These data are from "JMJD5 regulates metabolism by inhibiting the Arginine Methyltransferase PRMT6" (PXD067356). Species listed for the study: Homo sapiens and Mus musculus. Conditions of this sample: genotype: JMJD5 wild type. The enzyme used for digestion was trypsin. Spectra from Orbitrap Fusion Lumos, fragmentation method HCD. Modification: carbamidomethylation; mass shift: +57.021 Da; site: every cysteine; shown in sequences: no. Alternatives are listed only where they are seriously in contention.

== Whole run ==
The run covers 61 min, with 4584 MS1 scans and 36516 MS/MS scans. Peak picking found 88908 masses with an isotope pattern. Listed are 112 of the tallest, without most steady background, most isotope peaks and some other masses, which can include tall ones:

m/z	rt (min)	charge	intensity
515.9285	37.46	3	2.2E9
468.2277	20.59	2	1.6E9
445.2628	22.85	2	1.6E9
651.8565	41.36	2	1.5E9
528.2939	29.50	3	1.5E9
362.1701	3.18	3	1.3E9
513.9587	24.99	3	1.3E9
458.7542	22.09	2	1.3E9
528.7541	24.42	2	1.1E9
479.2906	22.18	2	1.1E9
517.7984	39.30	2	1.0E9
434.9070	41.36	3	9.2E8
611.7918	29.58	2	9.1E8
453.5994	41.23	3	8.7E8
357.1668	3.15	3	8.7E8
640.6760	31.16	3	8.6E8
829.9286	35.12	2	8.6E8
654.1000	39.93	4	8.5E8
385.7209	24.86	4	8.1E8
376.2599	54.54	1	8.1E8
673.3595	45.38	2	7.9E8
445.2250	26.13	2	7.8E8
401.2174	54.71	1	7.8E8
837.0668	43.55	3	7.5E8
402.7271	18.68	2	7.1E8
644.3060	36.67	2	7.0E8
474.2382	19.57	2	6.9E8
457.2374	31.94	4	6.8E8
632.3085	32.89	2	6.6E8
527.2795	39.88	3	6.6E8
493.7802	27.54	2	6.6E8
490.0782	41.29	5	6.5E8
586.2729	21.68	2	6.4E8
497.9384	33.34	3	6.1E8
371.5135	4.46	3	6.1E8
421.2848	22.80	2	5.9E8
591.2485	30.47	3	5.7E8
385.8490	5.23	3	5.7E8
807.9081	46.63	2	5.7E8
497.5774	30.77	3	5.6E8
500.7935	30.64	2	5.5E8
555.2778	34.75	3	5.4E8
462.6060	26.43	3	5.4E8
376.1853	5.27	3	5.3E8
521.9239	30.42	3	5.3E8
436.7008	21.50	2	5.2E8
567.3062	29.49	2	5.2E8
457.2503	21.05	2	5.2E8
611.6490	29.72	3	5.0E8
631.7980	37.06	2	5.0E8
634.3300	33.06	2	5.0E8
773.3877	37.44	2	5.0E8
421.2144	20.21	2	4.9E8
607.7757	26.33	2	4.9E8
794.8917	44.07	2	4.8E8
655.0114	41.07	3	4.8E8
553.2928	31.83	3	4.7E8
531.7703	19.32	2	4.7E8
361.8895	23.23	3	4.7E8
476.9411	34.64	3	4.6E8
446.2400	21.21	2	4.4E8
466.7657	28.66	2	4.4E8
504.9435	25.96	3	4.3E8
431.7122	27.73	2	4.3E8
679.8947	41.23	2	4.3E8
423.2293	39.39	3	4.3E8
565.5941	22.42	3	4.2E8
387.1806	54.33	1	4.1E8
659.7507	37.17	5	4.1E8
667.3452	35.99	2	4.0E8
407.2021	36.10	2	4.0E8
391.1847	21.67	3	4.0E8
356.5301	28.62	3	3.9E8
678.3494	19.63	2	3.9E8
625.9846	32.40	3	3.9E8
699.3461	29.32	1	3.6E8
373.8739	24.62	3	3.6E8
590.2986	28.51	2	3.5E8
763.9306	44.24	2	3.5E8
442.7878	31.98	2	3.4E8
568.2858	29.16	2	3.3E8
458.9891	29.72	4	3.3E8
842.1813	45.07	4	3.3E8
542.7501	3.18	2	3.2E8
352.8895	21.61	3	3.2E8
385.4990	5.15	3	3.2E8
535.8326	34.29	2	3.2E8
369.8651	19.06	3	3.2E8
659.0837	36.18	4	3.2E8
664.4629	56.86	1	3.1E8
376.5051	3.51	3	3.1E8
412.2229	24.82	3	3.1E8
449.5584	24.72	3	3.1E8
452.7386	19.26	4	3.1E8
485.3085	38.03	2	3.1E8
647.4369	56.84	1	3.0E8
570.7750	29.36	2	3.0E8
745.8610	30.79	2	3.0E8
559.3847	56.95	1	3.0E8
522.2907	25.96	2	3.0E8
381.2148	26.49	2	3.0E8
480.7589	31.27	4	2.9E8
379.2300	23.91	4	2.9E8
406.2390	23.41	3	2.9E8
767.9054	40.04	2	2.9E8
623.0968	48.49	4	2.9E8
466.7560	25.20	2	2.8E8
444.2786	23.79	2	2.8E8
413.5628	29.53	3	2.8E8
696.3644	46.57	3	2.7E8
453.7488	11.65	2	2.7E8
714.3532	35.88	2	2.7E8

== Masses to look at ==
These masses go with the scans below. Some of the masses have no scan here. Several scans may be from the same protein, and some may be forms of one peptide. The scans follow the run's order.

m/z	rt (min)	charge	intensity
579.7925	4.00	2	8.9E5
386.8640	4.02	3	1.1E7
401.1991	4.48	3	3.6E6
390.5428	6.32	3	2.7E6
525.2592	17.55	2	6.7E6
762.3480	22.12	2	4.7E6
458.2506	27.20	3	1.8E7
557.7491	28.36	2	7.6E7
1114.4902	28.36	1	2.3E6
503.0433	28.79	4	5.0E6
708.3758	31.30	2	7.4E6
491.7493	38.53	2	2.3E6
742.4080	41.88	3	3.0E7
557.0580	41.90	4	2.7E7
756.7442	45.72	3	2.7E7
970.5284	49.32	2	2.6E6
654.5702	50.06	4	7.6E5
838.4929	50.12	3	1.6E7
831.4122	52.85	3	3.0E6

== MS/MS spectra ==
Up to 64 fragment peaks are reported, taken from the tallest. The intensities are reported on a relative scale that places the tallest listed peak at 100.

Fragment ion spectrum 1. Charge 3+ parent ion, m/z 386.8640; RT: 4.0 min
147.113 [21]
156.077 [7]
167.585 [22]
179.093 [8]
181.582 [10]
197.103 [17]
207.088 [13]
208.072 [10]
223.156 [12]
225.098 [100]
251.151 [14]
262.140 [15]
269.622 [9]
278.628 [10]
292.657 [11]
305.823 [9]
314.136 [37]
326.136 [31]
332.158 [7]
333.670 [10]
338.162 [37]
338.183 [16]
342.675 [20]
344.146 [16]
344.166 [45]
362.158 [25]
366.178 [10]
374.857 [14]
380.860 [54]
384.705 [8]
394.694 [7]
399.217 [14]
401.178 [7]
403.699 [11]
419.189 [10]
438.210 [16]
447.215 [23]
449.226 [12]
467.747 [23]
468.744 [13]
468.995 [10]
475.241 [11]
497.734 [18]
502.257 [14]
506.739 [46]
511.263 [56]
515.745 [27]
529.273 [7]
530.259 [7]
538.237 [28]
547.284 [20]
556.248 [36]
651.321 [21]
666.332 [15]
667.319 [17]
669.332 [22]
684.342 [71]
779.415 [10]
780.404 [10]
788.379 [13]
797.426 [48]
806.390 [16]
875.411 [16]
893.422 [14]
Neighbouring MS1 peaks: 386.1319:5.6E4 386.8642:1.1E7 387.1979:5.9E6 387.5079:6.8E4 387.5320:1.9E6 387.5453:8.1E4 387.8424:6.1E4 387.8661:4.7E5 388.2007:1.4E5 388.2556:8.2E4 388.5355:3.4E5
Interpretation: HSHLHREDK (99%)
From: Stromal interaction molecule 2 (STIM2, Q9P246)
Peak labels: y1+ (147.113) | b3++ (181.582) | a2+ (197.103) | b2-H2O+ (207.088) | internal HL-CO (223.156) | b2+ (225.098) | internal HL (251.151) | y2+ (262.140) | y5-H2O++ (333.670) | internal SHL (338.183) | y5++ (342.675) | b3-H2O+ (344.146) | b3+ (362.158) | precursor-H2O+++ (380.860) | b6++ (384.705) | y6++ (399.217) | internal RED (401.178) | b7++ (449.226) | y7++ (467.747) | b4+ (475.241) | b8-H2O++ (497.734) | y8-H2O++ (502.257) | b8++ (506.739) | y8++ (511.263) | y4-H2O+ (529.273) | y4-NH3+ (530.259) | internal HRED (538.237) | y4+ (547.284) | y5-H2O+ (666.332) | y5-NH3+ (667.319) | y5+ (684.342) | y6-H2O+ (779.415) | y6-NH3+ (780.404) | y6+ (797.426)

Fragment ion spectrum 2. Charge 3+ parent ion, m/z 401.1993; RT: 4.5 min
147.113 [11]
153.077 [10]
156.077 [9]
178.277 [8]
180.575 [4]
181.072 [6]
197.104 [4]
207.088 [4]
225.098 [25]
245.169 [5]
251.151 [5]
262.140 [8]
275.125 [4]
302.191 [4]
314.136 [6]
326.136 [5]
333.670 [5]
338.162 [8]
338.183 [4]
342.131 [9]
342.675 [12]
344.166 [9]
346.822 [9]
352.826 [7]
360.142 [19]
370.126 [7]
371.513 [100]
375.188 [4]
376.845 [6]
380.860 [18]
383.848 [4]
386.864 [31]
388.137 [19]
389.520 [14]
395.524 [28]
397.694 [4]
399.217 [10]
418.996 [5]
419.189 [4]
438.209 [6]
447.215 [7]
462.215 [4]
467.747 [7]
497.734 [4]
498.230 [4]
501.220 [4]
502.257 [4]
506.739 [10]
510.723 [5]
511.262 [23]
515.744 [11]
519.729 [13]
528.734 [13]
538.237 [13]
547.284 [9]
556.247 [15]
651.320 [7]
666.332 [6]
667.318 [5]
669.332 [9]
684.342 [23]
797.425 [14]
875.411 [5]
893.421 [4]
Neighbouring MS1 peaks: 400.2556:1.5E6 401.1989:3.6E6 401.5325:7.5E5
Relative to scan 1, this peptide measures about 43.01 Da heavier. The peaks in common include that scan's y2+, y4+, y5+, y5++, y6+, y6++, y7++ and y8++.
Interpretation: (+43.01)-HSHLHREDK (85%)
From: Stromal interaction molecule 2 (STIM2, Q9P246)
Peak labels: y1+ (147.113) | a1+ (153.077) | b1+ (181.072) | y2+ (262.140) | y5-H2O++ (333.670) | internal SHL (338.183) | y5++ (342.675) | precursor-NH3+++ (395.524) | b6-NH3++ (397.694) | y6++ (399.217) | b7-NH3++ (462.215) | y7++ (467.747) | y8-H2O++ (502.257) | y8++ (511.262) | b8-NH3++ (519.729) | internal HRED (538.237) | y4+ (547.284) | y5-H2O+ (666.332) | y5-NH3+ (667.318) | y5+ (684.342) | y6+ (797.425)

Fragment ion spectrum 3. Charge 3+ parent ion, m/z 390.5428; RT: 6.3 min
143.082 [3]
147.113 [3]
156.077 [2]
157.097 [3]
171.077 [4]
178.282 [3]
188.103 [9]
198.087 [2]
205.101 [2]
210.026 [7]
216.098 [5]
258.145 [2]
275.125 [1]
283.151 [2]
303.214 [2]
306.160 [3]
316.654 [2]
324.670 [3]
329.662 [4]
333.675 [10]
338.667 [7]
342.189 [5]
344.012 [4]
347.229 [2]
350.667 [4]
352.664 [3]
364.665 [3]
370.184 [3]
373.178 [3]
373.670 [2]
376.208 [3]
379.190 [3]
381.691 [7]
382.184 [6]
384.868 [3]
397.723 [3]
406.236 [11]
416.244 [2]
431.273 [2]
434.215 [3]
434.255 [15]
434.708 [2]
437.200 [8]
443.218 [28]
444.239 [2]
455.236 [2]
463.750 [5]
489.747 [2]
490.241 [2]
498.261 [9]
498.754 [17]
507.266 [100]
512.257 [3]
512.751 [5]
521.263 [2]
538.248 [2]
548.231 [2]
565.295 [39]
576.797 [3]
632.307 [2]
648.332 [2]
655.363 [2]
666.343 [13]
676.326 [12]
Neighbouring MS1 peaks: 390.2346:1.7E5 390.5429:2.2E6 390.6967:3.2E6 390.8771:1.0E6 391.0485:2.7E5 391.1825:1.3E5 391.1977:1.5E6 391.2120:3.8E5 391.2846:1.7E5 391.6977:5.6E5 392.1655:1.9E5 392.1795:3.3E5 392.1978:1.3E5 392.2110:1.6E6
Interpretation: (+43.01)-ISDRSHRQK (90%)
From: Stromal interaction molecule 2 (STIM2, Q9P246)
Peak labels: y1+ (147.113) | b1+ (157.097) | y2-NH3+ (258.145) | precursor-NH3+++ (384.868) | y6-NH3++ (397.723) | y6++ (406.236) | y3+ (431.273) | y7-NH3++ (455.236) | y7++ (463.750) | y8-H2O++ (498.261) | y8-NH3++ (498.754) | y8++ (507.266) | b8++ (512.257) | y5+ (655.363)

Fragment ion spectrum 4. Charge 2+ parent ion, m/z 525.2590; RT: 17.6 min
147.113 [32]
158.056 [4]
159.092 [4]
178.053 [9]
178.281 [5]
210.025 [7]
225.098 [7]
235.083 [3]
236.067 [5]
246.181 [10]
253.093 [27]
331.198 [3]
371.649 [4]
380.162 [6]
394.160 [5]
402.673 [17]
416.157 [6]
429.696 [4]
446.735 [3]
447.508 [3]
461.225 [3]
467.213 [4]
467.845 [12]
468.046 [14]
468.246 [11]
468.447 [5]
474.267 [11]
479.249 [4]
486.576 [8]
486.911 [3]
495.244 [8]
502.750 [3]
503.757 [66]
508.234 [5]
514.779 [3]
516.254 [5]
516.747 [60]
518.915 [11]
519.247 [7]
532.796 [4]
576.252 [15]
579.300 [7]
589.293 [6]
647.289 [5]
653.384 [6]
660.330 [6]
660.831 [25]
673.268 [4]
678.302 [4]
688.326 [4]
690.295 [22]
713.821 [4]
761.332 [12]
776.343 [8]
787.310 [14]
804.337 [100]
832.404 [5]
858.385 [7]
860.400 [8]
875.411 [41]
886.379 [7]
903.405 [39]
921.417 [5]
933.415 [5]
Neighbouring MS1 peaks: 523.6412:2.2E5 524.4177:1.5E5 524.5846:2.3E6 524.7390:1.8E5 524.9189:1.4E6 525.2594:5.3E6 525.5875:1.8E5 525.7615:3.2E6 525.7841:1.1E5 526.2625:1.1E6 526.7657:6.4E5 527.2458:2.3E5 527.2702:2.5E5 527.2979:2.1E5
Interpretation: (+43.01)-NFRDNNVK (85%)
From: Stromal interaction molecule 2 (STIM2, Q9P246)
Peak labels: y1+ (147.113) | b1+ (158.056) | y2+ (246.181) | b6-NH3++ (394.160) | b6++ (402.673) | y7++ (446.735) | b3+ (461.225) | y4+ (474.267) | precursor-H2O++ (516.254) | precursor-NH3++ (516.747) | b4+ (576.252) | y5+ (589.293) | b5-NH3+ (673.268) | b5+ (690.295) | a6+ (776.343) | b6-NH3+ (787.310) | b6+ (804.337) | a7+ (875.411) | b7-NH3+ (886.379) | b7+ (903.405)

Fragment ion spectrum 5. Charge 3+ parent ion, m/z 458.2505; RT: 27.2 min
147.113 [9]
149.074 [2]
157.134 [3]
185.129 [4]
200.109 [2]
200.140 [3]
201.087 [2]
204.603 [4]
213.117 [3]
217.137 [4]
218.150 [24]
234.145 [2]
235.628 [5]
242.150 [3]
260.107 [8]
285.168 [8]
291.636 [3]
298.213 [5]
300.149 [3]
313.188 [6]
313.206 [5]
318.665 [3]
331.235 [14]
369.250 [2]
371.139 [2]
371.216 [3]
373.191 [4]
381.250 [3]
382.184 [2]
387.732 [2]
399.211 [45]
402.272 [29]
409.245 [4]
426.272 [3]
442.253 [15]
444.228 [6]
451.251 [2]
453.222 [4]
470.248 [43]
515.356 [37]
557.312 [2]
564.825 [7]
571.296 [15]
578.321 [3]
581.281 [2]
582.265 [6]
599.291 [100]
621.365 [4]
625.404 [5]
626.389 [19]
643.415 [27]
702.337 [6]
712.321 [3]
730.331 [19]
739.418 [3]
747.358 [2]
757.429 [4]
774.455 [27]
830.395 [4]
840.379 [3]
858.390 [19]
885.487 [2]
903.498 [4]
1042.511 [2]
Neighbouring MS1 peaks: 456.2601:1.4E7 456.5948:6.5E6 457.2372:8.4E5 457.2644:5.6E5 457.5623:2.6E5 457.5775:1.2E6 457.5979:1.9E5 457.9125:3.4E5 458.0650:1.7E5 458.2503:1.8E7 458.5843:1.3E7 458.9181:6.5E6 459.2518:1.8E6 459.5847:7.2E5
Interpretation: RQNAEMQLAIAK (99%)
From: Stromal interaction molecule 2 (STIM2, Q9P246)
Peak labels: y1+ (147.113) | internal LA-CO (157.134) | internal LA (185.129) | b3++ (200.109) | y2-H2O+ (200.140) | internal AE (201.087) | y2+ (218.150) | b4++ (235.628) | internal QL (242.150) | internal MQ (260.107) | b2+ (285.168) | b5-NH3++ (291.636) | internal LAI (298.213) | b5++ (300.149) | internal QLA (313.188) | y3+ (331.235) | internal LAIA (369.250) | a3+ (371.216) | internal MQL (373.191) | b3-NH3+ (382.184) | y7++ (387.732) | b3+ (399.211) | y4+ (402.272) | internal QLAI (426.272) | a4+ (442.253) | internal MQLA (444.228) | b4-NH3+ (453.222) | b4+ (470.248) | y5+ (515.356) | a5+ (571.296) | b5-H2O+ (581.281) | b5-NH3+ (582.265) | b5+ (599.291) | y6-NH3+ (626.389) | y6+ (643.415) | a6+ (702.337) | b6-H2O+ (712.321) | b6+ (730.331) | y7-NH3+ (757.429) | y7+ (774.455) | a7+ (830.395) | b7-H2O+ (840.379) | b7+ (858.390) | y8-H2O+ (885.487) | y8+ (903.498) | b9+ (1042.511)

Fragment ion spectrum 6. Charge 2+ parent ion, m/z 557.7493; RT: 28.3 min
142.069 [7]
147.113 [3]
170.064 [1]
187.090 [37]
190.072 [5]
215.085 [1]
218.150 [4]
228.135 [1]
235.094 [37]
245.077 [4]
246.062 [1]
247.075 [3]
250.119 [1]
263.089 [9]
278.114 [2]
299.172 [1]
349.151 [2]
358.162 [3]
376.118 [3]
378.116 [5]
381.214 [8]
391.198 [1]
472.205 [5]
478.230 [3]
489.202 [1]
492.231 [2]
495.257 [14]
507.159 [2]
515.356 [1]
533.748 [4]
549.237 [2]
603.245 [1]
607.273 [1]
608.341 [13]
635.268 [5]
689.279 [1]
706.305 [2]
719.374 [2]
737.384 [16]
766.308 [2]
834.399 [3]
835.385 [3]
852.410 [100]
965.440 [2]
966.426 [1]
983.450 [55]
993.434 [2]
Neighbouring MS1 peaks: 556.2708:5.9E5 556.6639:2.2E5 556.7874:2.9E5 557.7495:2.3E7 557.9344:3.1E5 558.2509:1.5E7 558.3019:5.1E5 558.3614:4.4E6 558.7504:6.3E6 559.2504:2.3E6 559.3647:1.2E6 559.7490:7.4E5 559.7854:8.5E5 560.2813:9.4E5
Interpretation: MMDEINYAK (99%)
From: Stromal interaction molecule 2 (STIM2, Q9P246)
Peak labels: y1+ (147.113) | y2+ (218.150) | internal IN (228.135) | a2+ (235.094) | b2-H2O+ (245.077) | internal MD (247.075) | internal NY-CO (250.119) | b2+ (263.089) | internal NY (278.114) | internal NYA (349.151) | internal DEI (358.162) | internal MDE (376.118) | b3+ (378.116) | y3+ (381.214) | internal INY (391.198) | internal DEIN (472.205) | y4-NH3+ (478.230) | internal MDEI (489.202) | y8++ (492.231) | y4+ (495.257) | b4+ (507.159) | precursor-NH3++ (549.237) | y5+ (608.341) | y6-H2O+ (719.374) | y6+ (737.384) | y7-H2O+ (834.399) | y7-NH3+ (835.385) | y7+ (852.410) | y8-H2O+ (965.440) | y8-NH3+ (966.426) | y8+ (983.450)

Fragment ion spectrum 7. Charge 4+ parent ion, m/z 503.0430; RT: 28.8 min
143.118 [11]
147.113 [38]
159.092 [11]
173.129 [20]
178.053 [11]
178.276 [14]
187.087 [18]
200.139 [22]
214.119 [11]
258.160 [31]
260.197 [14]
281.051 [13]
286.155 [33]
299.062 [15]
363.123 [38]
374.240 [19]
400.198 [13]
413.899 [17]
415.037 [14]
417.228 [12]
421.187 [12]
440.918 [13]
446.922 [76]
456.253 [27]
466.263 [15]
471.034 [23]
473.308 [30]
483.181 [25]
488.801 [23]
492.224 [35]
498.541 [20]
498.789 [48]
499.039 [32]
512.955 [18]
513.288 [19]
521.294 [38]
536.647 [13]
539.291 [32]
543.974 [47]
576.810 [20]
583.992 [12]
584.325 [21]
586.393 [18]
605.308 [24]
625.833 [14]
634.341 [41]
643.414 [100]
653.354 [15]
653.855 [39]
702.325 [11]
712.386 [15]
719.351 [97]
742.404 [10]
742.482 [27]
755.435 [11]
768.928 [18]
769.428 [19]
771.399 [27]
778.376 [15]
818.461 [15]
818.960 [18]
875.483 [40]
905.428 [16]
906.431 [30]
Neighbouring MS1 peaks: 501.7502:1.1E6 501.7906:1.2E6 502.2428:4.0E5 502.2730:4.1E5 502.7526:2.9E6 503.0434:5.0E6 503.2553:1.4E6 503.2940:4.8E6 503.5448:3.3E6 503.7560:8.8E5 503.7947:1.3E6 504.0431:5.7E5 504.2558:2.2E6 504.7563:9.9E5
Interpretation: EQRLRETKPEVGLVNIK (99%)
From: Unconventional myosin-IXa (MYO9A, B2RTY4)
Peak labels: y1+ (147.113) | y2+ (260.197) | y3+ (374.240) | b11+++ (456.253) | y4+ (473.308) | precursor-H2O++++ (498.541) | precursor-NH3++++ (498.789) | precursor-NH3++++ iso1 (499.039) | b13+++ (512.955) | b13+++ iso1 (513.288) | b8++ (521.294) | b15+++ (583.992) | b15+++ iso1 (584.325) | y5+ (586.393) | b10-NH3++ (625.833) | b10++ (634.341) | y6+ (643.414) | b12++ (712.386) | y7+ (742.482) | b13++ (768.928) | b13++ iso1 (769.428) | b14++ (818.461) | b14++ iso1 (818.960) | b15++ (875.483)

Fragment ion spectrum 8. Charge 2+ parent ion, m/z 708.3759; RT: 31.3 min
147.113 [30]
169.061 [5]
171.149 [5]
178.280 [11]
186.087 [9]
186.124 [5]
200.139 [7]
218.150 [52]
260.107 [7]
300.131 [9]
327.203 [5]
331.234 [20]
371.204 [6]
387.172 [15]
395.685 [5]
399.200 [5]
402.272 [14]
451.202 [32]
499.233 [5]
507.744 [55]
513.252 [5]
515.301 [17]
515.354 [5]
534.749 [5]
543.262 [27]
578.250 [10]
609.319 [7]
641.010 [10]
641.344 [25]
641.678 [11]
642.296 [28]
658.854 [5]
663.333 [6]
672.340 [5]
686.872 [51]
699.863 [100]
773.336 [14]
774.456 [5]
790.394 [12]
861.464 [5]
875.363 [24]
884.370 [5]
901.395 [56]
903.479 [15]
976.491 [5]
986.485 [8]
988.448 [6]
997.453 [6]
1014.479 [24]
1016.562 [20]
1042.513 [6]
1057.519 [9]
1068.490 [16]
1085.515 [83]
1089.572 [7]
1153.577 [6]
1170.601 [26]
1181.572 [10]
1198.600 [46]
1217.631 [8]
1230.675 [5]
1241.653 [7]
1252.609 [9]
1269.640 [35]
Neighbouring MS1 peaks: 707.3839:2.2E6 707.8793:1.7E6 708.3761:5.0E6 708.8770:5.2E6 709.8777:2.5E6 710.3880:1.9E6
Interpretation: (+43.01)-RQNAEMQLAIAK (30%)
From: Stromal interaction molecule 2 (STIM2, Q9P246), if the peptide is right
Peak labels: y1+ (147.113) | internal NA (186.087) | y2-H2O+ (200.139) | y2+ (218.150) | internal MQ (260.107) | y3+ (331.234) | b6++ (387.172) | y4+ (402.272) | b7++ (451.202) | b8-NH3++ (499.233) | b8++ (507.744) | b4+ (513.252) | y5+ (515.354) | b9-NH3++ (534.749) | b9++ (543.262) | b5+ (642.296) | precursor-NH3++ (699.863) | b6+ (773.336) | y7+ (774.456) | b7-NH3+ (884.370) | b7+ (901.395) | a8+ (986.485) | b8-NH3+ (997.453) | b8+ (1014.479) | a9+ (1057.519) | b9-NH3+ (1068.490) | b9+ (1085.515) | a10+ (1170.601) | b10-NH3+ (1181.572) | b10+ (1198.600) | b11-NH3+ (1252.609) | b11+ (1269.640)

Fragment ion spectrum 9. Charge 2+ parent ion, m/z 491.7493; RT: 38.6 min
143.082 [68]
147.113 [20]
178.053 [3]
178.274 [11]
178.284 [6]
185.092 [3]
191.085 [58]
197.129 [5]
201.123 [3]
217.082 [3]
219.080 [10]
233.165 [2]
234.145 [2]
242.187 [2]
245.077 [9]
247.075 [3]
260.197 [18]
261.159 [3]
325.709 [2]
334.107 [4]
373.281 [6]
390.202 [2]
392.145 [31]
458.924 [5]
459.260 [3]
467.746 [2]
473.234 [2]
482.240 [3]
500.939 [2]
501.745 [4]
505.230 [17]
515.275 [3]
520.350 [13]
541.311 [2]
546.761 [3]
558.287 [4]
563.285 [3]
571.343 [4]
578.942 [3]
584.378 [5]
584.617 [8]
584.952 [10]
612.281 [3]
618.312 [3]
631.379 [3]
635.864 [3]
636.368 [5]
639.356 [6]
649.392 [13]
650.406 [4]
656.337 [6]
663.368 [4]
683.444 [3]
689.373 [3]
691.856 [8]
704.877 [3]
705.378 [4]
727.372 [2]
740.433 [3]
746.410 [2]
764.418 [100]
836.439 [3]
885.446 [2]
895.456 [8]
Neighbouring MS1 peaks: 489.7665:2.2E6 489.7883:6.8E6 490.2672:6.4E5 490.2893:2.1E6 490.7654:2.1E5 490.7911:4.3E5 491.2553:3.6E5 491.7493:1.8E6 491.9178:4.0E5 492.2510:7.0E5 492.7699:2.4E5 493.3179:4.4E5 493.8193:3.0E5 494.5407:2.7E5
Interpretation: SMDEFLLK (99%)
From: Unconventional myosin-IXa (MYO9A, B2RTY4)
Peak labels: y1+ (147.113) | a2+ (191.085) | internal DE-CO (217.082) | b2+ (219.080) | internal FL-CO (233.165) | y2-H2O+ (242.187) | internal DE (245.077) | internal MD (247.075) | y2+ (260.197) | internal FL (261.159) | b3+ (334.107) | y3+ (373.281) | internal EFL (390.202) | internal DEF (392.145) | internal DEFL (505.230) | y4+ (520.350) | y5-H2O+ (631.379) | y5+ (649.392) | y6-H2O+ (746.410) | y6+ (764.418) | y7+ (895.456)

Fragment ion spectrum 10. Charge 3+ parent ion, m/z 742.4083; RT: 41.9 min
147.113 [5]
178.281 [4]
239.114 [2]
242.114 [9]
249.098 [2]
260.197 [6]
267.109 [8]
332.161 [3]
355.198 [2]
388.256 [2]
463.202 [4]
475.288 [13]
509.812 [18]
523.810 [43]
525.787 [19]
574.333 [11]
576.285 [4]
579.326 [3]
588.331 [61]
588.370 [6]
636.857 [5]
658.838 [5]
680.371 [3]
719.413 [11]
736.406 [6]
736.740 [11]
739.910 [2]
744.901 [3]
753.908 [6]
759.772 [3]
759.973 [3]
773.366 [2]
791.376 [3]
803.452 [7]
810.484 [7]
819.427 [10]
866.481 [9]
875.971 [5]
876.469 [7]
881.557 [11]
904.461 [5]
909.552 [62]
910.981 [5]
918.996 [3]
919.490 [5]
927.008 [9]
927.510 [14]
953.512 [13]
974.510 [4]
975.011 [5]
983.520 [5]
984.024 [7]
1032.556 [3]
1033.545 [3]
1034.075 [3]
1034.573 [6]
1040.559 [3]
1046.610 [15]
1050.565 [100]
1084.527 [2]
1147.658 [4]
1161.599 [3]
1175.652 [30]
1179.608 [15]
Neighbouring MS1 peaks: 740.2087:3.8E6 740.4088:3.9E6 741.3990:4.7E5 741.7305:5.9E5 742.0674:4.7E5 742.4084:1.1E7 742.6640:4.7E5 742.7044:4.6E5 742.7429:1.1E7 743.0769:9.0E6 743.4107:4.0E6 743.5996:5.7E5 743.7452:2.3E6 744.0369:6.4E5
Interpretation: GTTLPRIAVHEPSFMISQLK (99%)
From: Stromal interaction molecule 2 (STIM2, Q9P246)
Peak labels: y1+ (147.113) | internal HE-CO (239.114) | b3-H2O+ (242.114) | internal HE-H2O (249.098) | y2+ (260.197) | internal HE (267.109) | internal PSF (332.161) | b4-H2O+ (355.198) | y3+ (388.256) | internal PSFM (463.202) | y4+ (475.288) | b10++ (523.810) | y9++ (525.787) | internal PSFMI (576.285) | b11-H2O++ (579.326) | b11++ (588.331) | y5+ (588.370) | b12++ (636.857) | y11++ (658.838) | b13++ (680.371) | y6+ (719.413) | precursor-H2O+++ (736.406) | precursor-NH3+++ (736.740) | b14-H2O++ (744.901) | b14++ (753.908) | b8+ (810.484) | b15++ (819.427) | y7+ (866.481) | b16++ (875.971) | b16++ iso1 (876.469) | a9+ (881.557) | b9+ (909.552) | b17-NH3++ (910.981) | b17++ (919.490) | y16++ (927.008) | y16++ iso1 (927.510) | y8+ (953.512) | b18-H2O++ (974.510) | b18-H2O++ iso1 (975.011) | b18++ (983.520) | b18++ iso1 (984.024) | y9-H2O+ (1032.556) | y9-NH3+ (1033.545) | y18++ (1034.075) | y18++ iso1 (1034.573) | b10+ (1046.610) | y9+ (1050.565) | a11+ (1147.658) | y10-H2O+ (1161.599) | b11+ (1175.652) | y10+ (1179.608)

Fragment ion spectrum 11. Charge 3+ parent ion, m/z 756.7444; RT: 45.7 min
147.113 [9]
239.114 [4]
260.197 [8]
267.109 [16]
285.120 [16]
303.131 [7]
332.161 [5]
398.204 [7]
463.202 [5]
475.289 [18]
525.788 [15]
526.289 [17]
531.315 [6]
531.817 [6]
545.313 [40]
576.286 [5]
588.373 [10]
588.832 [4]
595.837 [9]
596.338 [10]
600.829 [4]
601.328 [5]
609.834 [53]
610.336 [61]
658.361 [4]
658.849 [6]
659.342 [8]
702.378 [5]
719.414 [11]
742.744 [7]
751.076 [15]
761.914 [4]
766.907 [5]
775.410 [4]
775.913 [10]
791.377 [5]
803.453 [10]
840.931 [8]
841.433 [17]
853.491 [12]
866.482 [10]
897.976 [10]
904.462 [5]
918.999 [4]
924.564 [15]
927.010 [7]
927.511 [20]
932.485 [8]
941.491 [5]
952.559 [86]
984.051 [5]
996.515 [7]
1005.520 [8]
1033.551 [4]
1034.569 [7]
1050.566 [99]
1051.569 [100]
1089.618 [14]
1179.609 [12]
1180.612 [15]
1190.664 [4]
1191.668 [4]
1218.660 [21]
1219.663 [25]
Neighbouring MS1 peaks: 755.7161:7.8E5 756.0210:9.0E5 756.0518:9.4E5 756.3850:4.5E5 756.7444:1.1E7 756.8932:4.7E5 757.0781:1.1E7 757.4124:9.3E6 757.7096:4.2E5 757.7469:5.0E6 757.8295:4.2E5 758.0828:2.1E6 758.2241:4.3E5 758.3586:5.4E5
Compared with scan 10, this peptide measures about 43.01 Da heavier. Recurring here: scan 10's y4+, y5+, y6+, y7+, y9+, y9++, y10+ and y16++. Shifted by that mass, divided by the ion's charge: that scan's b8+ to 853.491, b9+ to 952.559, b10+ to 1089.618, b10++ to 545.313, b11+ to 1218.660.
Interpretation: (+43.01)-GTTLPRIAVHEPSFMISQLK (65%)
From: Stromal interaction molecule 2 (STIM2, Q9P246), if the peptide is right
Peak labels: y1+ (147.113) | internal HE-CO (239.114) | y2+ (260.197) | internal HE (267.109) | b3-H2O+ (285.120) | b3+ (303.131) | internal PSF (332.161) | b4-H2O+ (398.204) | internal PSFM (463.202) | y4+ (475.289) | y9++ (525.788) | y9++ iso1 (526.289) | b10++ (545.313) | internal PSFMI (576.286) | y5+ (588.373) | b11-H2O++ (600.829) | b11-H2O++ iso1 (601.328) | b11++ (609.834) | b11++ iso1 (610.336) | b12++ (658.361) | y6+ (719.414) | precursor-NH3+++ (751.076) | b14++ (775.410) | b15++ (840.931) | b8+ (853.491) | y7+ (866.482) | a9+ (924.564) | y16++ (927.010) | b17-NH3++ (932.485) | b9+ (952.559) | b18-NH3++ (996.515) | y9+ (1050.566) | y9+ iso1 (1051.569) | b10+ (1089.618) | y10+ (1179.609) | y10+ iso1 (1180.612) | a11+ (1190.664) | a11+ iso1 (1191.668) | b11+ (1218.660) | b11+ iso1 (1219.663)

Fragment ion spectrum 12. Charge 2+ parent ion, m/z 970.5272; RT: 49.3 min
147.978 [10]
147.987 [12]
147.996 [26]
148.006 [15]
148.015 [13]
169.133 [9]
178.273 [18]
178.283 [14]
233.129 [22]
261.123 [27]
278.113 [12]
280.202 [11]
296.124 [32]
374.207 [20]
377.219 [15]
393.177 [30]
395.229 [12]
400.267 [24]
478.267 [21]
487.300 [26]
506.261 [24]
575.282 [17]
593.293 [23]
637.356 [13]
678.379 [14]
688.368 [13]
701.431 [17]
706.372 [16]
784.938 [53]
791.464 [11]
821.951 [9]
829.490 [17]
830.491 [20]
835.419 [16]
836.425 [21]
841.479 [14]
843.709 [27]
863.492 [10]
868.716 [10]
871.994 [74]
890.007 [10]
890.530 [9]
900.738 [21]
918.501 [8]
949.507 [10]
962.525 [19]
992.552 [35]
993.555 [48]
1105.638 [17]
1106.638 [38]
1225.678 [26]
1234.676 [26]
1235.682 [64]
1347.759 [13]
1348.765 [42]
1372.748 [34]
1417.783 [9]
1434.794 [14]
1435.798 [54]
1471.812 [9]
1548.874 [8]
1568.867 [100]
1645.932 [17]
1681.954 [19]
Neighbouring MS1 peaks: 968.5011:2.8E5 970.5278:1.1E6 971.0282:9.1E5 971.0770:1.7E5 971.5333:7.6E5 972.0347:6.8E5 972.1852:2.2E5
Interpretation: (-17.03)-QSPPLSLEIYQTLSPRK (99%)
From: Stromal interaction molecule 2 (STIM2, Q9P246)
Peak labels: b3-H2O+ (278.113) | b3+ (296.124) | b4+ (393.177) | internal SPPL (395.229) | y3+ (400.267) | a5+ (478.267) | y4+ (487.300) | b5+ (506.261) | b6-H2O+ (575.282) | b6+ (593.293) | internal PPLSLE (637.356) | a7+ (678.379) | b7-H2O+ (688.368) | y6+ (701.431) | b7+ (706.372) | y7+ (829.490) | b8+ (835.419) | y8+ (992.552) | y9+ (1105.638) | y10+ (1234.676) | y11+ (1347.759) | y12+ (1434.794)

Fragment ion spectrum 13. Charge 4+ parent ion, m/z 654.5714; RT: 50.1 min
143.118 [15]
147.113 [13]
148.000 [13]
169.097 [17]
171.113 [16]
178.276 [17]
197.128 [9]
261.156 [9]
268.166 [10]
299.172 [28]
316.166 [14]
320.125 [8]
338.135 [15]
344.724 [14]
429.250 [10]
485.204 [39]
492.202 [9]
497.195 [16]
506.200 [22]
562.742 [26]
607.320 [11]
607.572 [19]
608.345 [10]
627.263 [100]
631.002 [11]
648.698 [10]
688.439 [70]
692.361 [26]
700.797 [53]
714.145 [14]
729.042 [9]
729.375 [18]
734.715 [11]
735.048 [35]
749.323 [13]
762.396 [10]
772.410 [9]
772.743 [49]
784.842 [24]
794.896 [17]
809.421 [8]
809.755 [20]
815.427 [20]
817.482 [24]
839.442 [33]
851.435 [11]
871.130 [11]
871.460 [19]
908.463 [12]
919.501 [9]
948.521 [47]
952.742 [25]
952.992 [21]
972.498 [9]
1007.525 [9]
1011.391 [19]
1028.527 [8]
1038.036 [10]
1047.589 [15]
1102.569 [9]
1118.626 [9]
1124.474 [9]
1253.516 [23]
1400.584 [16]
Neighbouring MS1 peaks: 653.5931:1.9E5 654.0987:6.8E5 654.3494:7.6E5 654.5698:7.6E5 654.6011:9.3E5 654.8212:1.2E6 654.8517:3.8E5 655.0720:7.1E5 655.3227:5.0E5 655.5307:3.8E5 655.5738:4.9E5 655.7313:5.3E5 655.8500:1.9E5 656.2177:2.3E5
Interpretation: HQHEDNSYIEFPAVMEPAFIIK (90%)
From: Unconventional myosin-IXa (MYO9A, B2RTY4)
Peak labels: internal AV-CO (143.118) | y1+ (147.113) | internal PA (169.097) | internal AV (171.113) | internal PAV (268.166) | internal FPA (316.166) | y6++ (344.724) | internal PAFI (429.250) | b8-H2O++ (497.195) | b8++ (506.200) | b9++ (562.742) | y11++ (608.345) | b10++ (627.263) | y6+ (688.439) | b11++ (700.797) | b12++ (749.323) | b13++ (784.842) | y7+ (817.482) | y8+ (948.521) | b8+ (1011.391) | y9+ (1047.589) | y10+ (1118.626) | b9+ (1124.474) | b10+ (1253.516) | b11+ (1400.584)

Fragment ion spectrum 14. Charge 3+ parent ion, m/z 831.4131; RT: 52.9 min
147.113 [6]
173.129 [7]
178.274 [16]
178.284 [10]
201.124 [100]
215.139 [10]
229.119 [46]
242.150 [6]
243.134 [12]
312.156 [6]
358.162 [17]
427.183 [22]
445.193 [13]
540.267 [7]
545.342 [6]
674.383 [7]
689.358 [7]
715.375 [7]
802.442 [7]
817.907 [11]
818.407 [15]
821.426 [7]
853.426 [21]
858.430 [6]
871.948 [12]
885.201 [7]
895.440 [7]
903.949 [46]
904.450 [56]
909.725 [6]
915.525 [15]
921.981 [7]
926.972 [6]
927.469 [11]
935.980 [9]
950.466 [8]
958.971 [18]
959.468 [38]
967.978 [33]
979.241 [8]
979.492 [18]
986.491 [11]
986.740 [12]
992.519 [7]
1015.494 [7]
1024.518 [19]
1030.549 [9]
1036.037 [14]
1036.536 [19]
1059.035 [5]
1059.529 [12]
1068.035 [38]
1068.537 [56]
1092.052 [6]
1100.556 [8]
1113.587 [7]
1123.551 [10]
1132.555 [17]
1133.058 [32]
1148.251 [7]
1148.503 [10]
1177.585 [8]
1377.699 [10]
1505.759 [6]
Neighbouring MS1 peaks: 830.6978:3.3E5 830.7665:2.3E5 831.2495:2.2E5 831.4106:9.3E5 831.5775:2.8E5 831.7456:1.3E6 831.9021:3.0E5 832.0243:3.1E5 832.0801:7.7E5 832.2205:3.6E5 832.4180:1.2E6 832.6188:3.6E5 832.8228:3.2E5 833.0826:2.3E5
Interpretation: DLESLQTAEQSLM(+15.99)DLQERLEK (99%)
From: Stromal interaction molecule 2 (STIM2, Q9P246)
Peak labels: y1+ (147.113) | a2+ (201.124) | internal LE-CO (215.139) | b2+ (229.119) | internal LQ (242.150) | internal LE (243.134) | b3+ (358.162) | b4-H2O+ (427.183) | b4+ (445.193) | b5-H2O+ (540.267) | y4+ (545.342) | y5+ (674.383) | y11++ (689.358) | y6+ (802.442) | y13++ (817.907) | y13++ iso1 (818.407) | y14-CH4SO++ (821.426) | y14++ (853.426) | y15-CH4SO++ (871.948) | y15-NH3++ (895.440) | y15++ (903.949) | y15++ iso1 (904.450) | y7+ (915.525) | y16-CH4SO++ (935.980) | y16-H2O++ (958.971) | y16-NH3++ (959.468) | y16++ (967.978) | y17-CH4SO++ (992.519) | y17++ (1024.518) | y8+ (1030.549) | y18-CH4SO++ (1036.037) | y18-CH4SO++ iso1 (1036.536) | y18-H2O++ (1059.035) | y18-NH3++ (1059.529) | y18++ (1068.035) | y18++ iso1 (1068.537) | y19-CH4SO++ (1100.556) | y9-CH4SO+ (1113.587) | y19-H2O++ (1123.551) | y19++ (1132.555) | y19++ iso1 (1133.058) | y9+ (1177.585) | y11+ (1377.699) | y12+ (1505.759)

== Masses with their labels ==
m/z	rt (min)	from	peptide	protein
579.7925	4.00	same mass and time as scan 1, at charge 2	HSHLHREDK	STIM2
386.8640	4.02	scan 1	HSHLHREDK	STIM2
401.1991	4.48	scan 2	(+43.01)-HSHLHREDK	STIM2
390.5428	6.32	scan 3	(+43.01)-ISDRSHRQK	STIM2
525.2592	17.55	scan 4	(+43.01)-NFRDNNVK	STIM2
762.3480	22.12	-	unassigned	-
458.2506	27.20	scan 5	RQNAEMQLAIAK	STIM2
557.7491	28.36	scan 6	MMDEINYAK	STIM2
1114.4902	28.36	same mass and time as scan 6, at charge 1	MMDEINYAK	STIM2
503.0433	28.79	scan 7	EQRLRETKPEVGLVNIK	MYO9A
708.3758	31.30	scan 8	(+43.01)-RQNAEMQLAIAK (only a guess)	STIM2, if the peptide is right
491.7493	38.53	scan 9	SMDEFLLK	MYO9A
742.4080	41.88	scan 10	GTTLPRIAVHEPSFMISQLK	STIM2
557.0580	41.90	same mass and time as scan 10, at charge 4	GTTLPRIAVHEPSFMISQLK	STIM2
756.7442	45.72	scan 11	(+43.01)-GTTLPRIAVHEPSFMISQLK (uncertain)	STIM2, if the peptide is right
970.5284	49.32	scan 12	(-17.03)-QSPPLSLEIYQTLSPRK	STIM2
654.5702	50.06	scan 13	HQHEDNSYIEFPAVMEPAFIIK	MYO9A
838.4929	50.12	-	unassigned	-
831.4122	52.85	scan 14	DLESLQTAEQSLM(+15.99)DLQERLEK	STIM2

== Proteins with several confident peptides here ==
- Scans 1, 2, 3, 4, 5, 6, 10, 12 and 14: 8 peptides of Stromal interaction molecule 2 (STIM2, Q9P246). These scans cover residues 109-117, 157-193, 251-271, 290-298, 370-381 and 608-624 of its 746 residues. Scans 8 and 11 may belong here too.
- Scans 7, 9 and 13: 3 peptides of Unconventional myosin-IXa (MYO9A, B2RTY4). These scans cover residues 630-651, 1163-1179 and 1866-1873 of its 2548 residues.